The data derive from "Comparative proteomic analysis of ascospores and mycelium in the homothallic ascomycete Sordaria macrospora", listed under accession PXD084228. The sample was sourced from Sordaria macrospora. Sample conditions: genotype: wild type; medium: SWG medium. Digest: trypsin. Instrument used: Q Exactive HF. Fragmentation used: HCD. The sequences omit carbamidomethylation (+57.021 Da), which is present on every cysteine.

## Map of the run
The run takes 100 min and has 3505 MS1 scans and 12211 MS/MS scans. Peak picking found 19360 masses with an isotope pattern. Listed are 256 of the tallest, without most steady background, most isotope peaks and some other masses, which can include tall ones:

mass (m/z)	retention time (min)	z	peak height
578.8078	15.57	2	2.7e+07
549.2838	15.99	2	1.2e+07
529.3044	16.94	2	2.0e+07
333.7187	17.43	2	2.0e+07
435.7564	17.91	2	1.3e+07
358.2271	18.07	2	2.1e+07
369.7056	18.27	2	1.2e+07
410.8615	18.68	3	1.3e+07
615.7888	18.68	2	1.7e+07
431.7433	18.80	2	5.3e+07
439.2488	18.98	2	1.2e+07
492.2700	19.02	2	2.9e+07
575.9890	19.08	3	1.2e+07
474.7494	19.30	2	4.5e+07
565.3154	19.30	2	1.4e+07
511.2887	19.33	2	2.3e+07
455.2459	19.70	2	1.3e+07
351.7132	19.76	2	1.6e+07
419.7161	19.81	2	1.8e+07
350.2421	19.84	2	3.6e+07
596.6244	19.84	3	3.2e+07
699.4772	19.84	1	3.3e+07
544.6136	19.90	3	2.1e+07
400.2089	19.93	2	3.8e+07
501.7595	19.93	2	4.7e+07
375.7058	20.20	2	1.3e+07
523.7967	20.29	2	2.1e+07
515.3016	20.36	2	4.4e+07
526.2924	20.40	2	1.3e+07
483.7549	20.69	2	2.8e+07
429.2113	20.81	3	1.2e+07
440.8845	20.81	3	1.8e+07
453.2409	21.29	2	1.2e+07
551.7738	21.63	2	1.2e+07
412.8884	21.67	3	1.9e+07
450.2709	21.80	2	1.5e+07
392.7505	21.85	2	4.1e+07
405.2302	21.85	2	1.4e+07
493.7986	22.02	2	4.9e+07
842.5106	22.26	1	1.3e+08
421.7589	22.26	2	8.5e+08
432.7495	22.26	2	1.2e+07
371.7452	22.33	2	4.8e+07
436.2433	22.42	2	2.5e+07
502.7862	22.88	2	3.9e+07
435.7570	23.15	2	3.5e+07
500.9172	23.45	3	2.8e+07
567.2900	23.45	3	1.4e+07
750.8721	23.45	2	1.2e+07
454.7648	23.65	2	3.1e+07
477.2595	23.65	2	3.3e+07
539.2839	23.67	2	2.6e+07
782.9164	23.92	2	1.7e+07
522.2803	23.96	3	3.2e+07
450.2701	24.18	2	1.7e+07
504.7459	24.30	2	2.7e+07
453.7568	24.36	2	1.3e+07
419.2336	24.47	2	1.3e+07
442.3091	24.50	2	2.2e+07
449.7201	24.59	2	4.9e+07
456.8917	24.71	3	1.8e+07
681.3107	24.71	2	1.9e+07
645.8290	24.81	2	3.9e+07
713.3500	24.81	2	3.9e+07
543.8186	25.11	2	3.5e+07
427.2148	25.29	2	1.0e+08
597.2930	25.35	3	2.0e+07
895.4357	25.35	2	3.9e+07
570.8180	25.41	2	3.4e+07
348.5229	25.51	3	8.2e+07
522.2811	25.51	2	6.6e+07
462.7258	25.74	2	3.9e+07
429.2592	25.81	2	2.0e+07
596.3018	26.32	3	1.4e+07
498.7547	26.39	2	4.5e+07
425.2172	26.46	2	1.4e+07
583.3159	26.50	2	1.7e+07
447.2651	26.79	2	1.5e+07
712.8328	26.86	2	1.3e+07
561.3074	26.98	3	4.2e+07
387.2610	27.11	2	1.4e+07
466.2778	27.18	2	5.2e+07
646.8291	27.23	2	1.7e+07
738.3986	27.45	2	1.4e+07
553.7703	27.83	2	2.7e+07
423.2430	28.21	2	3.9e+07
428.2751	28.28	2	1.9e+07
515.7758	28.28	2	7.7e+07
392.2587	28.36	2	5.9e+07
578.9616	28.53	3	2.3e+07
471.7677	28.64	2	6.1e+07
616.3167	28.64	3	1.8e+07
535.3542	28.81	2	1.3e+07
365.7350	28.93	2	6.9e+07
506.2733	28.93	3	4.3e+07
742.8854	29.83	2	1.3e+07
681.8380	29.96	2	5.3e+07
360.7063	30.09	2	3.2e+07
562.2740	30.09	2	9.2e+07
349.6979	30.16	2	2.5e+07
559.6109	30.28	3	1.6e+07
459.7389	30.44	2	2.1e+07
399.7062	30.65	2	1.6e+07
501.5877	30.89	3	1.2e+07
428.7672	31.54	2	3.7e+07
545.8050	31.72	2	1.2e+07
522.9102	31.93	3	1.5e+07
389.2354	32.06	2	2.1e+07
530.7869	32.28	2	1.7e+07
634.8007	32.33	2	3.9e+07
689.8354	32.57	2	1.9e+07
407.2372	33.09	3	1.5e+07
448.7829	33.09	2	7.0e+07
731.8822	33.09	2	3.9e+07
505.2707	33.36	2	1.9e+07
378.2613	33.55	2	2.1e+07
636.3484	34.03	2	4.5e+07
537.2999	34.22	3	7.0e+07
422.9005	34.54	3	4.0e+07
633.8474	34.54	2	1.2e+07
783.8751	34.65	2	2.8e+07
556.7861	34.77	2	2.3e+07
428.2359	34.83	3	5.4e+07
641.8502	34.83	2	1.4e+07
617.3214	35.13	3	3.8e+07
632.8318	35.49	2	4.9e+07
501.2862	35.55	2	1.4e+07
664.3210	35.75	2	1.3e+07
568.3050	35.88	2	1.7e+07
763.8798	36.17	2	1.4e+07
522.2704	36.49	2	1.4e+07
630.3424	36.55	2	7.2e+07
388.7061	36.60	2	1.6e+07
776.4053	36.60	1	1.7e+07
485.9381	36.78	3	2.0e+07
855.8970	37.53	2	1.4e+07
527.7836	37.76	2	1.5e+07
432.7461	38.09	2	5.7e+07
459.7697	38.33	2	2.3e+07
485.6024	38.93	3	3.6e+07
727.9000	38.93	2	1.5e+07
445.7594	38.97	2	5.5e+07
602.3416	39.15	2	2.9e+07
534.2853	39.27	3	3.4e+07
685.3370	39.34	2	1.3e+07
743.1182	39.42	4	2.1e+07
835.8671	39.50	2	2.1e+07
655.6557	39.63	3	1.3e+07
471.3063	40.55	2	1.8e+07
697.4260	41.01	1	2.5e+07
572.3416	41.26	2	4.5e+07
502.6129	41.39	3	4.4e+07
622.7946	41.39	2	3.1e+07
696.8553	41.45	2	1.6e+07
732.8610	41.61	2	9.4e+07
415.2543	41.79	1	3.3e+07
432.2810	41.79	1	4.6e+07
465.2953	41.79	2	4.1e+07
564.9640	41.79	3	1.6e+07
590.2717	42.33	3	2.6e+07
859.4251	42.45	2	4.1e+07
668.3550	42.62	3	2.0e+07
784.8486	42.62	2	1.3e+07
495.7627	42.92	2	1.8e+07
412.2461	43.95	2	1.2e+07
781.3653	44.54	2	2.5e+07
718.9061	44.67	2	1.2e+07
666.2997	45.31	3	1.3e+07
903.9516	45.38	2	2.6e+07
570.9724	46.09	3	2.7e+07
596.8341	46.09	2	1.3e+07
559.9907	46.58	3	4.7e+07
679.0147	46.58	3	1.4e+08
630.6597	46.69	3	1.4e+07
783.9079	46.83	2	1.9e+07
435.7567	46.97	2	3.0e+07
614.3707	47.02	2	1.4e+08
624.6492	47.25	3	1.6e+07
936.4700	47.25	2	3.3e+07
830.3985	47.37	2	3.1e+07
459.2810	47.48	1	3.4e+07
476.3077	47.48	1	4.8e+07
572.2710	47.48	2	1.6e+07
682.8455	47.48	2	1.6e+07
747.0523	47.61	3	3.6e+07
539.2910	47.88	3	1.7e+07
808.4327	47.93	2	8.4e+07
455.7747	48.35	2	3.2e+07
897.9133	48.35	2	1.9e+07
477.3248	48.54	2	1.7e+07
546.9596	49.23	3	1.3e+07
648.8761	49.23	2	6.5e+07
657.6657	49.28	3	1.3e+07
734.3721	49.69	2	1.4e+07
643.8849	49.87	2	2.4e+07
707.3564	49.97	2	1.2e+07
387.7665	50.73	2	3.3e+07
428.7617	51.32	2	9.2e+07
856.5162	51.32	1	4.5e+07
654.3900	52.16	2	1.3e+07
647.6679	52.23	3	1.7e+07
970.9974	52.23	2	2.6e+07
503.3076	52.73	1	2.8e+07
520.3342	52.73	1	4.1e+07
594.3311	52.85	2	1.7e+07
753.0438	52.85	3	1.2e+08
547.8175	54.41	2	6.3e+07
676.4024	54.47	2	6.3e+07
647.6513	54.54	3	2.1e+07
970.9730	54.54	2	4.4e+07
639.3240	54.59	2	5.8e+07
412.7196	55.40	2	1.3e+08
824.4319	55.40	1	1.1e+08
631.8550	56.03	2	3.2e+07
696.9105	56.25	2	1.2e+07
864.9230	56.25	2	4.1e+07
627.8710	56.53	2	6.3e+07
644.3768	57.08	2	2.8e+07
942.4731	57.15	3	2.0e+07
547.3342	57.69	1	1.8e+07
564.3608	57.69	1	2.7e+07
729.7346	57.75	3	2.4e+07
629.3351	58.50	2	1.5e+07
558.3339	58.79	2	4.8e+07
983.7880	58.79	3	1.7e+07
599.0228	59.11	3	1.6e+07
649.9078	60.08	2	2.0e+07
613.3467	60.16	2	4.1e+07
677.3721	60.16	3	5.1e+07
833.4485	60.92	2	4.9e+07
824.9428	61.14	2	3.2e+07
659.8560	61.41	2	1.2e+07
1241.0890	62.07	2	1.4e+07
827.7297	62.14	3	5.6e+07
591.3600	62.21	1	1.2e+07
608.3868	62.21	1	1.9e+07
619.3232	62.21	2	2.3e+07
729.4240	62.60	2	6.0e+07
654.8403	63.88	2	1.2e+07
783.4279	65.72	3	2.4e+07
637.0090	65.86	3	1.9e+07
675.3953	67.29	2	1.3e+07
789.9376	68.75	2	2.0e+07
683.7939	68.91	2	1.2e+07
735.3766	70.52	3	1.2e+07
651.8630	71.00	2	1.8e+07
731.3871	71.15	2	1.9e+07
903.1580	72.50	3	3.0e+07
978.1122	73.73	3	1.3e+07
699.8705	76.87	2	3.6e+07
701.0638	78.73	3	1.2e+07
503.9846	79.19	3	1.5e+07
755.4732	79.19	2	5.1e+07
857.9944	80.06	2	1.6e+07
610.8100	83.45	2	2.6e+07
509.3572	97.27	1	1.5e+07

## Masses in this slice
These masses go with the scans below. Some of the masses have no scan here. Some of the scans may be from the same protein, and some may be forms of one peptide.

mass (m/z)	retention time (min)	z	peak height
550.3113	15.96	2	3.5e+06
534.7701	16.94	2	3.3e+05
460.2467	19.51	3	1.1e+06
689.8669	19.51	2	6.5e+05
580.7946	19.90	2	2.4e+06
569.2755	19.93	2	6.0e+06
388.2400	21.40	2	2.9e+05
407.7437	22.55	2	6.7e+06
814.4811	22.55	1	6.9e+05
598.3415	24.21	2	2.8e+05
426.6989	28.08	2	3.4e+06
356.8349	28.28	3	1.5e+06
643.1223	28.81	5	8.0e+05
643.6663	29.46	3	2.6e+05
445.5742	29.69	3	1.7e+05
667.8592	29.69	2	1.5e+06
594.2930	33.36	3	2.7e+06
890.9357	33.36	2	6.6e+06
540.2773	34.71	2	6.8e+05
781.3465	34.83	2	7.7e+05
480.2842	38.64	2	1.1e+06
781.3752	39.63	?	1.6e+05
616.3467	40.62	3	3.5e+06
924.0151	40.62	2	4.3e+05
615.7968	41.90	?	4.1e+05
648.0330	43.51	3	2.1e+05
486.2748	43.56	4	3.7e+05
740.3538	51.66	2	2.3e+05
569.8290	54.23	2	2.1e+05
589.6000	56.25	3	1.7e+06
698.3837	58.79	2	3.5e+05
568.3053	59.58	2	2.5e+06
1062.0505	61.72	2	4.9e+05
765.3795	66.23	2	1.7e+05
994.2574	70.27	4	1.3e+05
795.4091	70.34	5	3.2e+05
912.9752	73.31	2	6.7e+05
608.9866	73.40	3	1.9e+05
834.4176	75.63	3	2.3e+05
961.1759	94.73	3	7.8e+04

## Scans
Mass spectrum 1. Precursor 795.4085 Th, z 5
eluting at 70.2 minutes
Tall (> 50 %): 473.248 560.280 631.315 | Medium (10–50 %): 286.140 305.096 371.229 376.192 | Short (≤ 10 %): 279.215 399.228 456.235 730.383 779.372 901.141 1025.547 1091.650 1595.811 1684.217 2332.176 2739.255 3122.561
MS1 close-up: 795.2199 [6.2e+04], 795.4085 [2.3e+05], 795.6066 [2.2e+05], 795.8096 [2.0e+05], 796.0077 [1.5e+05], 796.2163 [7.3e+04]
Peaks accounted for: y4 (376.19); y5 +P (473.25); y6 +S (560.28); y7 +A (631.32); y8 +V (730.38); y30 2+ (1595.81); b3 +LGD (286.14); b4 +I (399.23); b10 (1025.55); a4 (371.23)
Rank 1: LGDIGKPTGWYLSEFAHPYDVLHSASVSLTVASPSGGR via the M+1 peak
Posterior probability: 0.60
Competing matches: none found

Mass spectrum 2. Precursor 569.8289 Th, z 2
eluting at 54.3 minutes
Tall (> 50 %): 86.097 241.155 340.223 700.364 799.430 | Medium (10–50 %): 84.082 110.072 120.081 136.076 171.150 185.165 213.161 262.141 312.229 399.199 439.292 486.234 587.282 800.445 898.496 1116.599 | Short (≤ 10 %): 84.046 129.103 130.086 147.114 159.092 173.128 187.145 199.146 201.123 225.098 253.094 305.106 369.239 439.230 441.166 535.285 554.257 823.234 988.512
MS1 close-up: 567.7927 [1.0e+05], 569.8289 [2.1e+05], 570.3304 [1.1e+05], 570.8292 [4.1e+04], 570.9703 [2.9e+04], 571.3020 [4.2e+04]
Peaks accounted for: y1 +K (147.11); y2 +D (262.14); y3 +H (399.20); y4 +S (486.23); y5 +T (587.28); y6 +L (700.36); y7 +V (799.43); y8 +V (898.50); b2 +[+27.9949]-VL (241.16); b3 +V (340.22); b4 +V (439.29); y1-H2O (129.10); y1-NH3 (130.09); a2 (213.16); a3 (312.23); internal-VV-CO (171.15); internal-VV (199.15); internal-SH (225.10); internal-HD (253.09); internal-LTSH (439.23); imm K-NH3 (84.08); imm L/I (86.10); imm H (110.07)
Rank 1: [+27.9949]-VLVVLTSHDK
Posterior probability: 0.90
Competing matches: none found

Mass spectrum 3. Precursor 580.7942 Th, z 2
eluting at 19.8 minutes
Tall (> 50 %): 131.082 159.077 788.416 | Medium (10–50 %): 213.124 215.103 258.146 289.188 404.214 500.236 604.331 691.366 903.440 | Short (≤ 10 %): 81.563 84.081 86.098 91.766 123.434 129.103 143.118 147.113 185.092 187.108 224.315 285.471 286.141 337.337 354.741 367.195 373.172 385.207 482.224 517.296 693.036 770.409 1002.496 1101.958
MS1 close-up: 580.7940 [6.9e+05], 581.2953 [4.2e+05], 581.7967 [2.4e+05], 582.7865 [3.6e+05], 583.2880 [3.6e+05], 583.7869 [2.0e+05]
Peaks accounted for: y1 +K (147.11); y3 +AA (289.19); y4 +D (404.21); y5 +I (517.30); y6 +S (604.33); y7 +S (691.37); y8 +P (788.42); y9 +D (903.44); b2 +SA (159.08); b3 +V (258.15); b4 +D (373.17); y1-H2O (129.10); y8-H2O (770.41); a2 (131.08); internal-PS (185.09); internal-VD-CO (187.11); internal-VD (215.10); internal-AVD (286.14); internal-PSSI (385.21); internal-PSSID (500.24); imm K-NH3 (84.08); imm L/I (86.10)
Rank 1: SAVDPSSIDAAK
Posterior probability: 0.99
Competing matches: none found

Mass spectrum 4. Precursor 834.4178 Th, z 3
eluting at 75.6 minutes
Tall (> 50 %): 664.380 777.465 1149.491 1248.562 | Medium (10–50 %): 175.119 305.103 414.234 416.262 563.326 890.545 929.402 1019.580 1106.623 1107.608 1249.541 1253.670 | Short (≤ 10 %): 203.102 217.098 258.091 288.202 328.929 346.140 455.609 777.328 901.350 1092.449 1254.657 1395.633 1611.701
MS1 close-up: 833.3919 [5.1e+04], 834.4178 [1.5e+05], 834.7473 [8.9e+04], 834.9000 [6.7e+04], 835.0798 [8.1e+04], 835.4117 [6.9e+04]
Peaks accounted for: y1 +R (175.12); y2 +I (288.20); y3 +Q (416.26); y4 +F (563.33); y5 +T (664.38); y6 +L (777.47); y7 +I (890.55); y8 +E (1019.58); y9 +S (1106.62); y10 +F (1253.67); b4 (414.23); b8 (929.40); b9 +Y (1092.45); b10 +G (1149.49); b11 +V (1248.56); b12 +F (1395.63); b14 +SE (1611.70); internal-PC (258.09)
Rank 1: KGEVPCEEYGVFSEILTFQIR
Posterior probability: 0.99
Competing matches: none found

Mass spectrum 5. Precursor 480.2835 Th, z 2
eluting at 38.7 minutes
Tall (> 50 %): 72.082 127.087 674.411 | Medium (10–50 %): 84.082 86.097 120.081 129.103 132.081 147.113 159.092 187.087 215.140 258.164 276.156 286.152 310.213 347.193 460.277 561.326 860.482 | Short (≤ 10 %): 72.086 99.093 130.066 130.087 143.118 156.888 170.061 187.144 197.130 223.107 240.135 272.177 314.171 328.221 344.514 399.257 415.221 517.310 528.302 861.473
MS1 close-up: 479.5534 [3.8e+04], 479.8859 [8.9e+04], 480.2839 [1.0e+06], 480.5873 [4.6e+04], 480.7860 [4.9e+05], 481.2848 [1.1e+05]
Peaks accounted for: y1 +K (147.11); y2 +E (276.16); y3 +A (347.19); y4 +L (460.28); y5 +T (561.33); y6 +I (674.41); y7 +W (860.48); y1-H2O (129.10); y1-NH3 (130.09); a2 (258.16); internal-IT-CO (187.14); internal-IT-H2O (197.13); internal-IT (215.14); internal-ITL-H2O (310.21); internal-LAE (314.17); internal-ITL (328.22); internal-TLAE (415.22); imm V (72.08); imm K-NH3 (84.08); imm L/I (86.10); imm W (159.09)
Rank 1: VWITLAEK
Posterior probability: 0.99
Competing matches: none found

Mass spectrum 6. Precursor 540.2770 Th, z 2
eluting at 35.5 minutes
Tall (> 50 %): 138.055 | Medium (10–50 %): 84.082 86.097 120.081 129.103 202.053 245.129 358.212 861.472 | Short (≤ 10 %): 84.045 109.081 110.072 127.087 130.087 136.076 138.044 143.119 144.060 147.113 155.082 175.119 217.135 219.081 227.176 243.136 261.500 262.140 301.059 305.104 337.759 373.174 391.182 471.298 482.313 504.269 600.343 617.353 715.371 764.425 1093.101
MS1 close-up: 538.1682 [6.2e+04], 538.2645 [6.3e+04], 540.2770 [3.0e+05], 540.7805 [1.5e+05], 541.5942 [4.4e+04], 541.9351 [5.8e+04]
Peaks accounted for: y1 +K (147.11); y2 +D (262.14); y3 +E (391.18); y4 +L (504.27); y5 +L (617.35); y6 +F (764.43); y7 +P (861.47); b2 +AM[+15.9949] (219.08); y1-H2O (129.10); y1-NH3 (130.09); y3-H2O (373.17); b2-CH4SO (155.08); internal-PFL (358.21); internal-PFLL (471.30); internal-PFLLE (600.34); internal-PFLLED (715.37); imm E-H2O (84.05); imm K-NH3 (84.08); imm L/I (86.10); imm F (120.08)
Rank 1: AM[+15.9949]PFLLEDK
Posterior probability: 0.99
Competing matches: none found

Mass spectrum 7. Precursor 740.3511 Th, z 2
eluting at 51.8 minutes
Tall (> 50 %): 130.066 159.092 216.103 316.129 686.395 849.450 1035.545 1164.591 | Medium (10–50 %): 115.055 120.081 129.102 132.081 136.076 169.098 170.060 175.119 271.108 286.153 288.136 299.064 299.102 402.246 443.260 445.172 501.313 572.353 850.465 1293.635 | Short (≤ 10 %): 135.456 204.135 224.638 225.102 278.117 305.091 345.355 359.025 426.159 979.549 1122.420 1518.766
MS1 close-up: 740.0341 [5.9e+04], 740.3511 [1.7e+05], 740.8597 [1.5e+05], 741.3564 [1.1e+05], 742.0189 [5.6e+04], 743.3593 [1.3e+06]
Peaks accounted for: y1 +R (175.12); y3 +VQ (402.25); y4 +V (501.31); y5 +A (572.35); y6 +N (686.40); y7 +Y (849.45); y8 +W (1035.55); y9 +E (1164.59); y10 +E (1293.64); b2 +WE (316.13); b3 +E (445.17); y2-NH3 (286.15); a2 (288.14); imm Y (136.08); imm W (159.09)
Rank 1: WEEWYNAVVQR
Posterior probability: 0.90
Competing matches: none found

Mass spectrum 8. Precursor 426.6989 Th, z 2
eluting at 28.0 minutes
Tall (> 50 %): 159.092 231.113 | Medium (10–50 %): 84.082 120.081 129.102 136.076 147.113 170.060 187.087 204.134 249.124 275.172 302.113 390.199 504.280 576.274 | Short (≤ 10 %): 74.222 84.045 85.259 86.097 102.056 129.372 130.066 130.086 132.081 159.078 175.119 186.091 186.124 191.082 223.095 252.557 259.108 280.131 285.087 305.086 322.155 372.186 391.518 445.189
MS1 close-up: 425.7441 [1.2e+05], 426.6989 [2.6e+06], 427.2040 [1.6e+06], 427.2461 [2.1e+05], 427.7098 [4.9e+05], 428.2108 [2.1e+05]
Peaks accounted for: y1 +K (147.11); y2 +G (204.13); y3 +A (275.17); y4 +D (390.20); y5 +W (576.27); y1-H2O (129.10); y1-NH3 (130.09); y2-H2O (186.12); y4-H2O (372.19); y4-NH3 2+ (187.09); y5-NH3 2+ (280.13); b2-H2O (259.11); b3-H2O (445.19); a1 (102.06); a2 (249.12); internal-WD (302.11); imm E-H2O (84.05); imm K-NH3 (84.08); imm F (120.08); imm W (159.09)
Rank 1: EFWDAGK
Posterior probability: 0.99
Competing matches: none found

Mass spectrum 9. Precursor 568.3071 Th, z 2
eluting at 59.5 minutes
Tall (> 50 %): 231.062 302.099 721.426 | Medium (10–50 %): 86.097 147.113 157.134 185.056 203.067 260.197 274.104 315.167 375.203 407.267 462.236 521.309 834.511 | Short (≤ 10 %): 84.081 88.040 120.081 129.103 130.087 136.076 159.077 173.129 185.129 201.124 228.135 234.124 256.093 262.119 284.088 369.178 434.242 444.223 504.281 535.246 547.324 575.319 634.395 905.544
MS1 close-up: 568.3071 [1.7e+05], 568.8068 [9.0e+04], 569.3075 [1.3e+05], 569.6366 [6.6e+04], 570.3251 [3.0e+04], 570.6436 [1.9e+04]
Peaks accounted for: y1 +K (147.11); y2 +L (260.20); y3 +F (407.27); y4 +N (521.31); y5 +I (634.40); y6 +S (721.43); y7 +I (834.51); y8 +A (905.54); b2 +DD (231.06); b3 +A (302.10); y1-H2O (129.10); y1-NH3 (130.09); y4-NH3 (504.28); b3-H2O (284.09); a1 (88.04); a2 (203.07); a3 (274.10); internal-AI-CO (157.13); internal-IS-CO (173.13); internal-AI (185.13); internal-IS (201.12); internal-IN (228.14); internal-NF-CO (234.12); internal-NF (262.12); internal-SIN (315.17); internal-INF (375.20); internal-SINF (462.24); imm K-NH3 (84.08); imm L/I (86.10); imm F (120.08)
Rank 1: DDAISINFLK
Posterior probability: 0.99
Competing matches: none found

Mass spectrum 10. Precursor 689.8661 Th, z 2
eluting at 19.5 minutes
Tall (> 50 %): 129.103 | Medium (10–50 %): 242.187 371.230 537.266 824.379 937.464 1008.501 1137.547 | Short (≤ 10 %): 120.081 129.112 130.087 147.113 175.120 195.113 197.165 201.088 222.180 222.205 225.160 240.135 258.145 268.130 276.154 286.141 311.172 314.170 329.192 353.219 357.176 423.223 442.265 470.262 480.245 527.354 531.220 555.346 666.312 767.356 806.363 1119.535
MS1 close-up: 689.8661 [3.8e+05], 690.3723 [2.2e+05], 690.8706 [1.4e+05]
Peaks accounted for: y1 +K (147.11); y2 +E (276.15); y3 +F (423.22); y4 +G (480.25); y5 +G (537.27); y6 +E (666.31); y7 +T (767.36); y8 +G (824.38); y9 +I (937.46); y10 +A (1008.50); y11 +E (1137.55); b2 +LK (242.19); b3 +E (371.23); b4 +A (442.27); b5 +I (555.35); y1-H2O (129.10); y1-NH3 (130.09); y2-H2O (258.15); y8-H2O (806.36); y11-H2O (1119.54); b2-NH3 (225.16); b3-H2O (353.22); a5 (527.35); internal-EA (201.09); internal-EAI (314.17); imm F (120.08)
Rank 1: LKEAIGTEGGFEK
Posterior probability: 0.99
Competing matches: none found

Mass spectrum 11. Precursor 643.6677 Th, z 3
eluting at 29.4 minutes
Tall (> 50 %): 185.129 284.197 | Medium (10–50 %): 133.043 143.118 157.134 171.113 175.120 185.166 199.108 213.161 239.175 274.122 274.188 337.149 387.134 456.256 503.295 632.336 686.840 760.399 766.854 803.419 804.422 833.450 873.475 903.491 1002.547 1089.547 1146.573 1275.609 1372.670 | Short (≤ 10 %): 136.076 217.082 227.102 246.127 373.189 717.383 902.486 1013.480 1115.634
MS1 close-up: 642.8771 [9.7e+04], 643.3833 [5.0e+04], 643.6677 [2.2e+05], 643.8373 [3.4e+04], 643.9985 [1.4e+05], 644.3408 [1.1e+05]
Peaks accounted for: y1 +R (175.12); y4 +EAK (503.30); y5 +E (632.34); y6 +Q (760.40); y7 +L (873.48); y9 +SE (1089.55); y10 +G (1146.57); y11 +E (1275.61); y12 +P (1372.67); y12 2+ (686.84); y13 2+ +C (766.85); b2 +IA (185.13); b3 +V (284.20); a2 (157.13); internal-AV-CO (143.12); internal-AV (171.11); internal-VI-CO (185.17); internal-PE-CO (199.11); internal-VI (213.16); internal-SE (217.08); internal-PE (227.10); internal-IC-CO (246.13); internal-IC (274.12); internal-VIC (373.19); internal-CPE (387.13); imm C(cam) (133.04)
Rank 1: IAVICPEGSELQEEAKR
Posterior probability: 0.99
Competing matches: none found

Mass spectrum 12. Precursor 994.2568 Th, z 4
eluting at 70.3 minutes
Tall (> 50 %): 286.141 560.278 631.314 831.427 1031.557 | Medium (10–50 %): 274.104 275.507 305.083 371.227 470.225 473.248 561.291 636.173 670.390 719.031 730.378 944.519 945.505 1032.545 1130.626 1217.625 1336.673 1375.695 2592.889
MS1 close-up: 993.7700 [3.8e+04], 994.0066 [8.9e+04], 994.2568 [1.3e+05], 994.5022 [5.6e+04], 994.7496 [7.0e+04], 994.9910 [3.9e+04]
Peaks accounted for: y5 (473.25); y6 +S (560.28); y7 +A (631.31); y8 +V (730.38); y9 +T (831.43); y10 +L (944.52); y11 +S (1031.56); y12 +V (1130.63); y13 +S (1217.63); y15 +SA (1375.70); b3 +LGD (286.14)
Rank 1: LGDIGKPTGWYLSEFAHPYDVLHSASVSLTVASPSGGR via the M+2 peak
Posterior probability: 0.90
Competing matches: none found

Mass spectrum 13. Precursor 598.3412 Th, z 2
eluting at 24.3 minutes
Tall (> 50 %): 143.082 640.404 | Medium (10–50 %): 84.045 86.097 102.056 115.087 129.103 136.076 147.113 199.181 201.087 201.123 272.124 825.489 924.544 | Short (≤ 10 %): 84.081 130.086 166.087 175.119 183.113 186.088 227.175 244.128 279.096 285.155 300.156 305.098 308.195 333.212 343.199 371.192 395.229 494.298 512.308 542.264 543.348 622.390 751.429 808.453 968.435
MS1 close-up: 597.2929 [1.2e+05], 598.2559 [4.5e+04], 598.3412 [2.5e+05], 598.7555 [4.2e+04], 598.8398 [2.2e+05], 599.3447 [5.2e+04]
Peaks accounted for: y1 +K (147.11); y3 +SV (333.21); y5 +PL (543.35); y6 +P (640.40); y8 +GQ (825.49); y9 +V (924.54); b2 +AA (143.08); b3 +E (272.12); b4 +V (371.19); y1-H2O (129.10); y1-NH3 (130.09); y6-H2O (622.39); y7-NH3 (751.43); y8-NH3 (808.45); a2 (115.09); a3 (244.13); a4 (343.20); internal-LS-H2O (183.11); internal-GQ (186.09); internal-AE (201.09); internal-LS (201.12); internal-VGQ (285.16); internal-AEV (300.16); internal-PPL (308.20); internal-PPLS (395.23); internal-PPLSV (494.30); imm E-H2O (84.05); imm K-NH3 (84.08); imm L/I (86.10); imm E (102.06)
Rank 1: AAEVGQPPLSVK
Posterior probability: 0.99
Competing matches: none found

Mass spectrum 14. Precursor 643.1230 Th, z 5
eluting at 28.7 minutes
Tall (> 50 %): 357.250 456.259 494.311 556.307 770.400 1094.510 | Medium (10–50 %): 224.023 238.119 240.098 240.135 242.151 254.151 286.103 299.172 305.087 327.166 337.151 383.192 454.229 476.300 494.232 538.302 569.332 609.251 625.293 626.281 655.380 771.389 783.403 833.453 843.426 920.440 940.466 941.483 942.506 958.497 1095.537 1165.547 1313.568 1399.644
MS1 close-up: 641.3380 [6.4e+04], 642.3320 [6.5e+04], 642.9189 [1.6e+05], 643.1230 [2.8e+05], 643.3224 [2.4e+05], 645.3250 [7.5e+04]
Peaks accounted for: y3 +PLK (357.25); y4 +H (494.31); y7 +SSD (783.40); y10 +SSH (1094.51); y11 +A (1165.55); y13 +SF (1399.64); b6 (556.31); b7 +V (655.38); b8 +D (770.40); b10 +TS (958.50); b16 2+ (771.39); y4-H2O (476.30); y7-H2O 2+ (383.19); b3-H2O (299.17); b6-H2O (538.30); b10-H2O (940.47); internal-PAA (240.14); internal-LQ (242.15); internal-PTGA (327.17); internal-PAAVD (454.23)
Rank 1: TSKPAAVDTSLQGSPTGAAASFASSHSSDHPLK via the M+1 peak
Posterior probability: 0.90
Competing matches: none found

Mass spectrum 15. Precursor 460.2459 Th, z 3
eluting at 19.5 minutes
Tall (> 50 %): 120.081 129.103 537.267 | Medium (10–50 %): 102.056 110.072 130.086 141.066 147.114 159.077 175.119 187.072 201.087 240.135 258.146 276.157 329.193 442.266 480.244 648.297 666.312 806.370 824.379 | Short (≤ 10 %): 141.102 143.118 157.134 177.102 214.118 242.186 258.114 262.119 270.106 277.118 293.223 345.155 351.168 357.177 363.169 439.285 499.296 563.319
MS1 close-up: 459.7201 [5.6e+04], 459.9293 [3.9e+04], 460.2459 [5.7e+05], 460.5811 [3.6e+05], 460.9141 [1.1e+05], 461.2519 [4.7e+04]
The same neutral mass as scan 10, at another charge and at about the same time. Recurring here: scan 10's b2, b4, y1, y2, y4, y5, y6 and y8.
Peaks accounted for: y1 +K (147.11); y2 +E (276.16); y4 +GF (480.24); y5 +G (537.27); y6 +E (666.31); y8 +GT (824.38); b2 +LK (242.19); b4 +EA (442.27); y1-H2O (129.10); y1-NH3 (130.09); y2-H2O (258.15); y6-H2O (648.30); y8-H2O (806.37); internal-GT-H2O (141.07); internal-GT (159.08); internal-EG (187.07); internal-EA (201.09); internal-GGF (262.12); internal-FE (277.12); imm E (102.06); imm F (120.08)
Rank 1: LKEAIGTEGGFEK
Posterior probability: 0.99
Competing matches: none found

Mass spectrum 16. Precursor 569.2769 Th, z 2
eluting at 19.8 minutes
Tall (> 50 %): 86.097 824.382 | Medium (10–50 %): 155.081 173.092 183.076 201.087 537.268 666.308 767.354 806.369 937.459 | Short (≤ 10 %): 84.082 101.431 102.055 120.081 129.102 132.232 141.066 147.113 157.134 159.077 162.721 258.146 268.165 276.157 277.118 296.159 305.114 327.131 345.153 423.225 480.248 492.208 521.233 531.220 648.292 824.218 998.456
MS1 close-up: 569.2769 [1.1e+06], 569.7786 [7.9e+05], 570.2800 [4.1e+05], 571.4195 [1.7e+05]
Compared with scan 15, the neutral mass is about 241.18 Da lighter. The peaks in common include that scan's y1, y2, y4, y5, y6 and y8. Moved by the same mass: that scan's b4 to 201.09 (b2 here).
Peaks accounted for: y1 +K (147.11); y2 +E (276.16); y3 +F (423.23); y4 +G (480.25); y5 +G (537.27); y6 +E (666.31); y7 +T (767.35); y8 +G (824.38); y9 +I (937.46); b2 +EA (201.09); y1-H2O (129.10); y2-H2O (258.15); y6-H2O (648.29); y8-H2O (806.37); b2-H2O (183.08); b3-H2O (296.16); a1 (102.06); a2 (173.09); internal-GT-H2O (141.07); internal-GT (159.08); internal-FE (277.12); imm K-NH3 (84.08); imm L/I (86.10); imm F (120.08)
Rank 1: EAIGTEGGFEK
Posterior probability: 0.99
Competing matches: none found

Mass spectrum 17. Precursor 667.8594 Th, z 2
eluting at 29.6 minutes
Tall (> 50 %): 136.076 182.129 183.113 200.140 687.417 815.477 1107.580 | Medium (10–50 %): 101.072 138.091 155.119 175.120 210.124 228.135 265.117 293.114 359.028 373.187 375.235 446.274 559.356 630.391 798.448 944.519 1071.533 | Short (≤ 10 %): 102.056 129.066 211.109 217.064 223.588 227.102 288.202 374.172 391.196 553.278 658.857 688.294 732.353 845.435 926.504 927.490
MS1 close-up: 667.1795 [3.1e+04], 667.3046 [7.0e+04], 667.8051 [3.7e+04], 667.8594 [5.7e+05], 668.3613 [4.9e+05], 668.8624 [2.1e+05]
Peaks accounted for: y1 +R (175.12); y2 +I (288.20); y3 +S (375.24); y4 +A (446.27); y5 +L (559.36); y6 +A (630.39); y7 +G (687.42); y8 +Q (815.48); y9 +E (944.52); y10 +Y (1107.58); b2 +QV (228.14); b3 +Y (391.20); y8-NH3 (798.45); y9-H2O (926.50); y9-NH3 (927.49); b2-H2O (210.12); b2-NH3 (211.11); b3-H2O (373.19); b3-NH3 (374.17); b6-NH3 (688.29); a1 (101.07); a2 (200.14); p-H2O 2+ (658.86); internal-GA (129.07); internal-YE-CO (265.12); internal-YE (293.11); imm E (102.06); imm Y (136.08)
Rank 1: QVYEQGALASIR
Posterior probability: 0.99
Competing matches: none found

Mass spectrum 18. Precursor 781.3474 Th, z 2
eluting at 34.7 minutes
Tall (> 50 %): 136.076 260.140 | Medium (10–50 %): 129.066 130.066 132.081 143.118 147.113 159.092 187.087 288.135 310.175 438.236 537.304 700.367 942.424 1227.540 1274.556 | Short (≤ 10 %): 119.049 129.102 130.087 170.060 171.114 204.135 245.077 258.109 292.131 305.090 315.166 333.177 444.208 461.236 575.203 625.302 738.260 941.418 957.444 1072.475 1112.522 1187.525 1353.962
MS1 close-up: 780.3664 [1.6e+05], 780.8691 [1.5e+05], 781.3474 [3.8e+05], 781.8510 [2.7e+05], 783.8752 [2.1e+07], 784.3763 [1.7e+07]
Peaks accounted for: y1 +K (147.11); y2 +Y (310.18); y4 +GA (438.24); y5 +V (537.30); y6 +Y (700.37); y10 (1187.53); y11 +S (1274.56); b2 +TW (288.14); y1-H2O (129.10); y1-NH3 (130.09); a2 (260.14); internal-GA (129.07); internal-DE (245.08); internal-EQ (258.11); internal-QY (292.13); imm Y (136.08); imm W (159.09)
Rank 1: TWSDDEQYVGAYK
Posterior probability: 0.98
Competing matches: none found

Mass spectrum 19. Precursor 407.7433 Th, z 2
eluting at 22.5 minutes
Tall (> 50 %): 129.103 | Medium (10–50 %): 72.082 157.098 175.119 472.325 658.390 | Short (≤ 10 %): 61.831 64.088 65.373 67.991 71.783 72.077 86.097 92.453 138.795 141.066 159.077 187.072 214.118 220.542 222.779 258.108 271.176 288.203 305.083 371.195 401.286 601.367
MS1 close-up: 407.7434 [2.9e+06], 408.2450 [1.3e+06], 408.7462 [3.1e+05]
Peaks accounted for: y1 +R (175.12); y2 +L (288.20); y3 +I (401.29); y4 +A (472.33); y5 +E (601.37); y6 +G (658.39); b2 +GV (157.10); b3 +G (214.12); y2-NH3 (271.18); a2 (129.10); internal-GE-CO (159.08); internal-GE (187.07); internal-GEA (258.11); internal-GEAI (371.20); imm V (72.08); imm L/I (86.10)
Rank 1: GVGEAILR
Posterior probability: 0.99
Competing matches: none found

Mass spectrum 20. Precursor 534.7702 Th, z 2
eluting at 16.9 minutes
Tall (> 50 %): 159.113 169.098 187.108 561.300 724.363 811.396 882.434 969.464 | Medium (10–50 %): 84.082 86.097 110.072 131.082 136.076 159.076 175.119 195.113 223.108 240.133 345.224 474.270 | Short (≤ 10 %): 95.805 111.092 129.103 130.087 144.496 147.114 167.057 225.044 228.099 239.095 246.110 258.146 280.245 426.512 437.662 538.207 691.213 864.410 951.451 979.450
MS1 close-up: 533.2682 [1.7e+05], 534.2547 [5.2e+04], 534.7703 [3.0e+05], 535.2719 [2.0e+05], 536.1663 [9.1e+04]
Peaks accounted for: y1 +R (175.12); y3 +AV (345.22); y4 +E (474.27); y5 +S (561.30); y6 +Y (724.36); y7 +S (811.40); y8 +A (882.43); y9 +S (969.46); b2 +VS (187.11); b3 +A (258.15); y9-H2O (951.45); b2-H2O (169.10); b3-H2O (240.13); a2 (159.11); internal-SA-CO (131.08); internal-SA (159.08); internal-SAS-H2O (228.10); internal-SAS (246.11); imm Y (136.08)
Rank 1: VSASYSEAVR
Posterior probability: 0.99
Competing matches: none found

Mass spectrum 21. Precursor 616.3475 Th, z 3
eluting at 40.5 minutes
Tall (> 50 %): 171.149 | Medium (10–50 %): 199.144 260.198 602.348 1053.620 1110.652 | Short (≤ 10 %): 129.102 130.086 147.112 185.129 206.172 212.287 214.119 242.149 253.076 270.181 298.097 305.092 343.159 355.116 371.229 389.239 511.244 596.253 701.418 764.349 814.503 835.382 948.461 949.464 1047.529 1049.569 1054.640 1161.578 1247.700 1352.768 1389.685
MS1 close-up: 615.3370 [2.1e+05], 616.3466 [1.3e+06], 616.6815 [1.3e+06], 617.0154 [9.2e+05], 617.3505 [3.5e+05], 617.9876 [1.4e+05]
Peaks accounted for: y1 +K (147.11); y2 +L (260.20); y3 +E (389.24); y5 +NV (602.35); y6 +V (701.42); y7 +L (814.50); y10 +PAA (1053.62); y11 +G (1110.65); y12 +H (1247.70); b2 +VV (199.14); b3 +A (270.18); y1-H2O (129.10); y1-NH3 (130.09); y3-H2O (371.23); a2 (171.15); internal-AL (185.13); internal-VN (214.12); internal-VAA (242.15); internal-CH (298.10); internal-NVE (343.16); internal-CHG (355.12)
Rank 1: VVAAVCHGPAALVNVELK
Posterior probability: 0.99
Competing matches: none found

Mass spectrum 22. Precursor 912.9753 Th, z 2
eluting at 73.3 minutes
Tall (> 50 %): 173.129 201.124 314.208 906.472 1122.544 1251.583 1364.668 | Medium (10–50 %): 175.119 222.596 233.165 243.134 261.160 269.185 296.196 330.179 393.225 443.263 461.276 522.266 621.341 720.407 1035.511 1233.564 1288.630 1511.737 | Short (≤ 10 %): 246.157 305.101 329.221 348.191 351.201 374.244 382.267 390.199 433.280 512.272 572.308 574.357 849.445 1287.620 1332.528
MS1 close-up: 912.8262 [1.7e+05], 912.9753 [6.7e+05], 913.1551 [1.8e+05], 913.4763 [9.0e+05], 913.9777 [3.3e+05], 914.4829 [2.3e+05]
Peaks accounted for: y1 +R (175.12); y2 +A (246.16); y3 +F (393.23); y4 +E (522.27); y5 +V (621.34); y6 +V (720.41); y7 +E (849.45); y8 +G (906.47); y9 +E (1035.51); y10 +S (1122.54); y11 +E (1251.58); y12 +L (1364.67); y13 +F (1511.74); b2 +SL (201.12); b3 +L (314.21); b4 +F (461.28); b5 +L (574.36); y11-H2O (1233.56); b3-H2O (296.20); b4-H2O (443.26); a2 (173.13); a4 (433.28); internal-LF-CO (233.17); internal-LE (243.13); internal-LF (261.16); internal-LLF (374.24); internal-FLE (390.20)
Rank 1: SLLFLESEGEVVEFAR
Posterior probability: 0.99
Competing matches: none found

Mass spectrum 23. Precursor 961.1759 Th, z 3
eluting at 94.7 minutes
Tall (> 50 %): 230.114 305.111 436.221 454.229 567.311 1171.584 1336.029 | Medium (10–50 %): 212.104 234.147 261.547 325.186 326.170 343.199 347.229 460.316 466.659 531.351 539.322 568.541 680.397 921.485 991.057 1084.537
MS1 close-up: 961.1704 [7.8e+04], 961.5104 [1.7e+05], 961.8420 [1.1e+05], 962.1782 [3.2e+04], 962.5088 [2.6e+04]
Peaks accounted for: y2 +SK (234.15); y3 +L (347.23); y4 +L (460.32); y5 +A (531.35); y9 (921.49); y10 +Y (1084.54); y11 +S (1171.58); b3 +[-17.0265]-QLT (326.17); b4 +Q (454.23); b5 +I (567.31); b6 +L (680.40); b4-H2O (436.22); a5 (539.32); internal-TQ-H2O (212.10); internal-TQ (230.11); internal-LTQ-H2O (325.19); internal-LTQ (343.20)
Rank 1: [-17.0265]-QLTQILTQLQTSASTLSYTDSSALLSK
Posterior probability: 0.90
Competing matches: none found

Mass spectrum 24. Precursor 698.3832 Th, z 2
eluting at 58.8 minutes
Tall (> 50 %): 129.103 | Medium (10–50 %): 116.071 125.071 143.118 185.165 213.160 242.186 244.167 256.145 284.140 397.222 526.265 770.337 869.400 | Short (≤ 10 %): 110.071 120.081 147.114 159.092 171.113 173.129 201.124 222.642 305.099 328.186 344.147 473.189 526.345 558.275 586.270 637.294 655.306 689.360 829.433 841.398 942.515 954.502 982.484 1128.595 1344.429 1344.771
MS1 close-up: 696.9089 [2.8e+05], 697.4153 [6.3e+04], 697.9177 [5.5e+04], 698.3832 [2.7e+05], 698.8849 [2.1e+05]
Peaks accounted for: y1 +P (116.07); y2 +K (244.17); y7 (829.43); y8 +L (942.52); y9 +W (1128.60); b2 +VA (171.11); a2 (143.12); imm W (159.09)
Rank 1: VAPWLEEDVLKP
Posterior probability: 0.90
Competing matches: none found

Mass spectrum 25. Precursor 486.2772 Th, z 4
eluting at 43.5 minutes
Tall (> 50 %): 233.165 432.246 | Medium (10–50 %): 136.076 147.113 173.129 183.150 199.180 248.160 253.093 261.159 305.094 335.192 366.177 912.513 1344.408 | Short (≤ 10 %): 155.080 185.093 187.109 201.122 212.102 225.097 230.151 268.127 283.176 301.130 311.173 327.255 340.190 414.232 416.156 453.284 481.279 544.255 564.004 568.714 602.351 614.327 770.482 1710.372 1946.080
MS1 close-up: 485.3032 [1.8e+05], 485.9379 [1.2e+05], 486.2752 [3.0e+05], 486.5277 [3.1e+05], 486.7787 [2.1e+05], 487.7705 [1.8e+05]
Peaks accounted for: y1 +K (147.11); y2 +T (248.16); y3 +S (335.19); y4 +P (432.25); y10 (912.51); b2 +LF (261.16); b5 +LID (602.35); y2-H2O (230.15); y4-H2O (414.23); a2 (233.17); internal-PG (155.08); internal-PS (185.09); internal-PGG (212.10); internal-DH-CO (225.10); internal-DH (253.09); internal-KPG (283.18); internal-HY (301.13); internal-PGGV (311.17); internal-IDH (366.18); internal-DHY (416.16); internal-PGGVGI (481.28); internal-DHYK (544.26); imm Y (136.08)
Rank 1: LFLIDHYKPGGVGIPSTK
Posterior probability: 0.90
Competing matches: none found

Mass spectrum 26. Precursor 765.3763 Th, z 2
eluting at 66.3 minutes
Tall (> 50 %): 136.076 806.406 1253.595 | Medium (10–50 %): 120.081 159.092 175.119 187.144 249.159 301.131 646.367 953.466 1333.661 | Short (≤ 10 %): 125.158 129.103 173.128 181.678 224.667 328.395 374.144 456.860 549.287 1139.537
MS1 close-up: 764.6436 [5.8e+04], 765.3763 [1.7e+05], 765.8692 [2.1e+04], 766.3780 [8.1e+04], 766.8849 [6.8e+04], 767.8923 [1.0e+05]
Peaks accounted for: y1 +R (175.12); y5 (646.37); y6 +C (806.41); y7 +F (953.47); y8 +W (1139.54); y10 +GG (1253.60); a2 (249.16); internal-GGW (301.13); imm F (120.08); imm Y (136.08); imm W (159.09)
Rank 1: LYGGWFCPFVQR
Posterior probability: 0.99
Competing matches: none found

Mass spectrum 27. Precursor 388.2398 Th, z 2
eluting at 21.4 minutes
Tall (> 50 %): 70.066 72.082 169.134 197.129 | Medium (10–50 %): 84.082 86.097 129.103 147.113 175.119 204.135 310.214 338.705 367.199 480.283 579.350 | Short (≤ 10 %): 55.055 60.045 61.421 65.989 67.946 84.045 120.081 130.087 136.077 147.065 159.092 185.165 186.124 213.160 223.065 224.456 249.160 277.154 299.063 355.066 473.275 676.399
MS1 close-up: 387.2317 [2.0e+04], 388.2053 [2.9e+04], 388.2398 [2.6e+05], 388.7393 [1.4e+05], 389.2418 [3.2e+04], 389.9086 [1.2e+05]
Peaks accounted for: y1 +K (147.11); y2 +G (204.14); y3 +Y (367.20); y4 +L (480.28); y5 +V (579.35); y6 +P (676.40); y6 2+ (338.71); b2 +VP (197.13); y1-H2O (129.10); y1-NH3 (130.09); y2-H2O (186.12); a2 (169.13); internal-VL-CO (185.17); internal-VL (213.16); internal-LY-CO (249.16); internal-LY (277.15); internal-PVL (310.21); internal-PVLY (473.28); imm P (70.07); imm V (72.08); imm K-NH3 (84.08); imm L/I (86.10); imm Y (136.08)
Rank 1: VPVLYGK
Posterior probability: 0.99
Competing matches: none found

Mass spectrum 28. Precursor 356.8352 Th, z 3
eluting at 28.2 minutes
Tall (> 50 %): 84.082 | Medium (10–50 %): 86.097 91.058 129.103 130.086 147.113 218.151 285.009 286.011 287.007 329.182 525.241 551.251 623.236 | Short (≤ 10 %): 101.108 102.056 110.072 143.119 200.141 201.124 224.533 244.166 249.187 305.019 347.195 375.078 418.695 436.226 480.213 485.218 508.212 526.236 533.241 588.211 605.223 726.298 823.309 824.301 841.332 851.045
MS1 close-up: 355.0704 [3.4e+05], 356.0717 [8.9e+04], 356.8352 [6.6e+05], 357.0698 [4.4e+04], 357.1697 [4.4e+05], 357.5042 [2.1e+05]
Peaks accounted for: none made
Rank 1: not identified

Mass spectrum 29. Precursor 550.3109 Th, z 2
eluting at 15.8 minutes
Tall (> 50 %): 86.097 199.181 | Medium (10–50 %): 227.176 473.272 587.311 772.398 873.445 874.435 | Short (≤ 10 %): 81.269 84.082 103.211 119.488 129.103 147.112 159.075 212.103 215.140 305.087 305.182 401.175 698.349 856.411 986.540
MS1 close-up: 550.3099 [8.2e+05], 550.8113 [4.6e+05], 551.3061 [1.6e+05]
Peaks accounted for: y1 +K (147.11); y3 +SA (305.18); y5 +PA (473.27); y6 +N (587.31); y8 +GQ (772.40); y9 +T (873.45); y10 +I (986.54); b2 +LI (227.18); y1-H2O (129.10); y7-NH3 (698.35); y9-NH3 (856.41); a2 (199.18); internal-TG (159.08); internal-NP (212.10); internal-IT (215.14); imm K-NH3 (84.08); imm L/I (86.10)
Rank 1: LITGQNPASAK
Posterior probability: 0.99
Competing matches: none found

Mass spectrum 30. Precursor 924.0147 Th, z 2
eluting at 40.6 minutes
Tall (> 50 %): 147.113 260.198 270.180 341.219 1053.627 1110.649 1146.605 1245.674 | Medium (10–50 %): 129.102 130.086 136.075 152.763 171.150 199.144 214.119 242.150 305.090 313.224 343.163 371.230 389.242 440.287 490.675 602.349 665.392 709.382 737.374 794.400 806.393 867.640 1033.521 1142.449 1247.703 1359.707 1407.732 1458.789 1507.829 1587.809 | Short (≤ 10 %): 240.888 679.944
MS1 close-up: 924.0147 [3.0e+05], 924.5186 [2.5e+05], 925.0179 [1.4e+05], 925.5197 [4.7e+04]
The same neutral mass as scan 21, at another charge and at about the same time. Shared peaks include that scan's b3, y1, y2, y3, y5, y10, y11 and y12.
Peaks accounted for: y1 +K (147.11); y2 +L (260.20); y3 +E (389.24); y5 +NV (602.35); y10 (1053.63); y11 +G (1110.65); y12 +H (1247.70); y13 +C (1407.73); b2 +VV (199.14); b3 +A (270.18); b4 +A (341.22); b5 +V (440.29); b7 +CH (737.37); b8 +G (794.40); b11 +PAA (1033.52); b12 +L (1146.61); b13 +V (1245.67); b14 +N (1359.71); b15 +V (1458.79); b16 +E (1587.81); y1-H2O (129.10); y1-NH3 (130.09); y3-H2O (371.23); a2 (171.15); a4 (313.22); a7 (709.38); internal-VN (214.12); internal-VAA (242.15); internal-NVE (343.16)
Rank 1: VVAAVCHGPAALVNVELK
Posterior probability: 0.99
Competing matches: none found

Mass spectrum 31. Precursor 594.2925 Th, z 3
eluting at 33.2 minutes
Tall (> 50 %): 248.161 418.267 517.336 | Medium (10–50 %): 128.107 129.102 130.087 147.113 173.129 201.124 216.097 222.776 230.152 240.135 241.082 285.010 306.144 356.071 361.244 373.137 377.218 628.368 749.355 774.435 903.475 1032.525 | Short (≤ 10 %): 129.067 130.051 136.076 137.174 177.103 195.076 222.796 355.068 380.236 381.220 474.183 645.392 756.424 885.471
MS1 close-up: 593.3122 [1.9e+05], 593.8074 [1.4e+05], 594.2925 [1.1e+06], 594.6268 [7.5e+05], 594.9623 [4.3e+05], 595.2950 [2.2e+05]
Peaks accounted for: y1 +K (147.11); y2 +T (248.16); y3 +L (361.24); y4 +G (418.27); y5 +V (517.34); y6 +Q (645.39); y7 +E (774.44); y8 +E (903.48); y9 +E (1032.53); b2 +VT (201.12); b7 (749.36); y1-H2O (129.10); y1-NH3 (130.09); y6-NH3 (628.37); y7-H2O (756.42); y8-H2O (885.47); b3-H2O (240.14); a2 (173.13); a3 (230.15); internal-TN (216.10); internal-TGF (306.14); internal-NEE (373.14); internal-TNEE (474.18)
Rank 1: VTGFTNEEEEQVGLTK
Posterior probability: 0.99
Competing matches: none found

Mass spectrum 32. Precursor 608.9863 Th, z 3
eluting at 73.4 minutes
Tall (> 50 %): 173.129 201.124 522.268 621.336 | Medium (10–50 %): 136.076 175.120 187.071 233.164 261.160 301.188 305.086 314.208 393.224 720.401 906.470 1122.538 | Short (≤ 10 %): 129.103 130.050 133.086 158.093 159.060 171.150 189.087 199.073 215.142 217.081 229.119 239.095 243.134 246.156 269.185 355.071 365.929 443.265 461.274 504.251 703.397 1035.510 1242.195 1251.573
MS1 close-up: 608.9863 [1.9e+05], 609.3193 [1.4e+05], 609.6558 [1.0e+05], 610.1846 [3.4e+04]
Same neutral mass as scan 22, in a different charge state and at about the same time. Shared peaks include that scan's y3, y4, y5, y6, y8, y9, y10 and y11.
Peaks accounted for: y1 +R (175.12); y2 +A (246.16); y3 +F (393.22); y4 +E (522.27); y5 +V (621.34); y6 +V (720.40); y8 +GE (906.47); y9 +E (1035.51); y10 +S (1122.54); y11 +E (1251.57); b2 +SL (201.12); b3 +L (314.21); b4 +F (461.27); b6 +LE (703.40); y1-NH3 (158.09); y4-H2O (504.25); b4-H2O (443.27); a2 (173.13); internal-EG (187.07); internal-ES-CO (189.09); internal-ES-H2O (199.07); internal-ES (217.08); internal-EV (229.12); internal-LF-CO (233.16); internal-LE (243.13); internal-LF (261.16)
Rank 1: SLLFLESEGEVVEFAR
Posterior probability: 0.99
Competing matches: none found

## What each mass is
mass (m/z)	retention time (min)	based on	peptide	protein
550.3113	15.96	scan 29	LITGQNPASAK	D-lactate dehydratase (A0A8S8ZJI7)
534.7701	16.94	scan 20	VSASYSEAVR	SGNH hydrolase-type esterase domain-containing protein (A0A8S8ZB01)
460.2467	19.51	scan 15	LKEAIGTEGGFEK	D-lactate dehydratase (A0A8S8ZJI7)
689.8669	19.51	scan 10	LKEAIGTEGGFEK	D-lactate dehydratase (A0A8S8ZJI7)
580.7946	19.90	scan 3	SAVDPSSIDAAK	D-lactate dehydratase (A0A8S8ZJI7)
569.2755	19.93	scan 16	EAIGTEGGFEK	D-lactate dehydratase (A0A8S8ZJI7)
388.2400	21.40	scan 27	VPVLYGK	RmlD-like substrate binding domain-containing protein (A0A8S8ZUG2)
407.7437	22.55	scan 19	GVGEAILR	D-lactate dehydratase (A0A8S8ZJI7)
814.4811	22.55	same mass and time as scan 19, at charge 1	GVGEAILR	D-lactate dehydratase (A0A8S8ZJI7)
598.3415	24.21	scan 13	AAEVGQPPLSVK	50S ribosomal protein L1 (A0A8S8ZSV4)
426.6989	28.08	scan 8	EFWDAGK	D-lactate dehydratase (A0A8S8ZJI7)
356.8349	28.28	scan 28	unknown	-
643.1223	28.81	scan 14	TSKPAAVDTSLQGSPTGAAASFASSHSSDHPLK via the M+1 peak	Glutathione S-transferase (A0A8S8ZHI3)
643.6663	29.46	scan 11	IAVICPEGSELQEEAKR	50S ribosomal protein L1 (A0A8S8ZSV4)
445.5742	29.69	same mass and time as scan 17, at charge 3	QVYEQGALASIR	CSN8/PSMD8/EIF3K domain-containing protein (A0A8S9A2V4)
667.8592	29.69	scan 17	QVYEQGALASIR	CSN8/PSMD8/EIF3K domain-containing protein (A0A8S9A2V4)
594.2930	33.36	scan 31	VTGFTNEEEEQVGLTK	D-lactate dehydratase (A0A8S8ZJI7)
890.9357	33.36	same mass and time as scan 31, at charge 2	VTGFTNEEEEQVGLTK	D-lactate dehydratase (A0A8S8ZJI7)
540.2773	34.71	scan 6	AM[+15.9949]PFLLEDK	D-lactate dehydratase (A0A8S8ZJI7)
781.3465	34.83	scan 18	TWSDDEQYVGAYK	Glutathione S-transferase (A0A8S8ZHI3)
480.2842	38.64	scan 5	VWITLAEK	Glutathione S-transferase (A0A8S8ZHI3)
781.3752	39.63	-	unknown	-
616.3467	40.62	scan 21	VVAAVCHGPAALVNVELK	D-lactate dehydratase (A0A8S8ZJI7)
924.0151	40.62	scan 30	VVAAVCHGPAALVNVELK	D-lactate dehydratase (A0A8S8ZJI7)
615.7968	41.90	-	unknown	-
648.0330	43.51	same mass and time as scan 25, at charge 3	LFLIDHYKPGGVGIPSTK	Glutathione S-transferase (A0A8S8ZHI3)
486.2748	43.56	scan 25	LFLIDHYKPGGVGIPSTK	Glutathione S-transferase (A0A8S8ZHI3)
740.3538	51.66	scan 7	WEEWYNAVVQR	Glutathione S-transferase (A0A8S8ZHI3)
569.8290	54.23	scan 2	[+27.9949]-VLVVLTSHDK	D-lactate dehydratase (A0A8S8ZJI7)
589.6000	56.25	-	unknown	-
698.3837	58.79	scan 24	VAPWLEEDVLKP	SGNH hydrolase-type esterase domain-containing protein (A0A8S8ZB01)
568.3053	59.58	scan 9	DDAISINFLK	D-lactate dehydratase (A0A8S8ZJI7)
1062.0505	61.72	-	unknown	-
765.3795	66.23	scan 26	LYGGWFCPFVQR	Glutathione S-transferase (A0A8S8ZHI3)
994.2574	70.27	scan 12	LGDIGKPTGWYLSEFAHPYDVLHSASVSLTVASPSGGR via the M+2 peak	D-lactate dehydratase (A0A8S8ZJI7)
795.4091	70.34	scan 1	LGDIGKPTGWYLSEFAHPYDVLHSASVSLTVASPSGGR via the M+1 peak (uncertain)	D-lactate dehydratase (A0A8S8ZJI7), if the peptide is right
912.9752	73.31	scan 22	SLLFLESEGEVVEFAR	CSN8/PSMD8/EIF3K domain-containing protein (A0A8S9A2V4)
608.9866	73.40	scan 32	SLLFLESEGEVVEFAR	CSN8/PSMD8/EIF3K domain-containing protein (A0A8S9A2V4)
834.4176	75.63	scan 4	KGEVPCEEYGVFSEILTFQIR	CSN8/PSMD8/EIF3K domain-containing protein (A0A8S9A2V4)
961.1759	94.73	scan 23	[-17.0265]-QLTQILTQLQTSASTLSYTDSSALLSK	CSN8/PSMD8/EIF3K domain-containing protein (A0A8S9A2V4)

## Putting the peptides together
- Scans 2, 3, 6, 8, 9, 10, 12, 15, 16, 19, 21, 29, 30 and 31: 12 peptides of D-lactate dehydratase (SMACR_04729, A0A8S8ZJI7). These scans cover residues 6-75, 129-153, 164-201 and 218-236 of its 242 residues. Scan 1 may belong here too.
- Scans 4, 17, 22, 23 and 32: 4 peptides of CSN8/PSMD8/EIF3K domain-containing protein (SMACR_03534, A0A8S9A2V4). These scans cover residues 5-31, 61-72, 182-202 and 223-238 of its 288 residues.
- Scans 5, 7, 14, 18, 25 and 26: 6 peptides of Glutathione S-transferase (SMACR_01241, A0A8S8ZHI3). These scans cover residues 48-100, 262-279, 292-302 and 308-320 of its 342 residues.
- Scans 11 and 13: 2 peptides of 50S ribosomal protein L1 (SMACR_05129, A0A8S8ZSV4). These scans cover residues 88-99 and 131-147 of its 304 residues.
- Scans 20 and 24: 2 peptides of SGNH hydrolase-type esterase domain-containing protein (SMACR_08835, A0A8S8ZB01). These scans cover residues 191-200 and 294-305 of its 305 residues.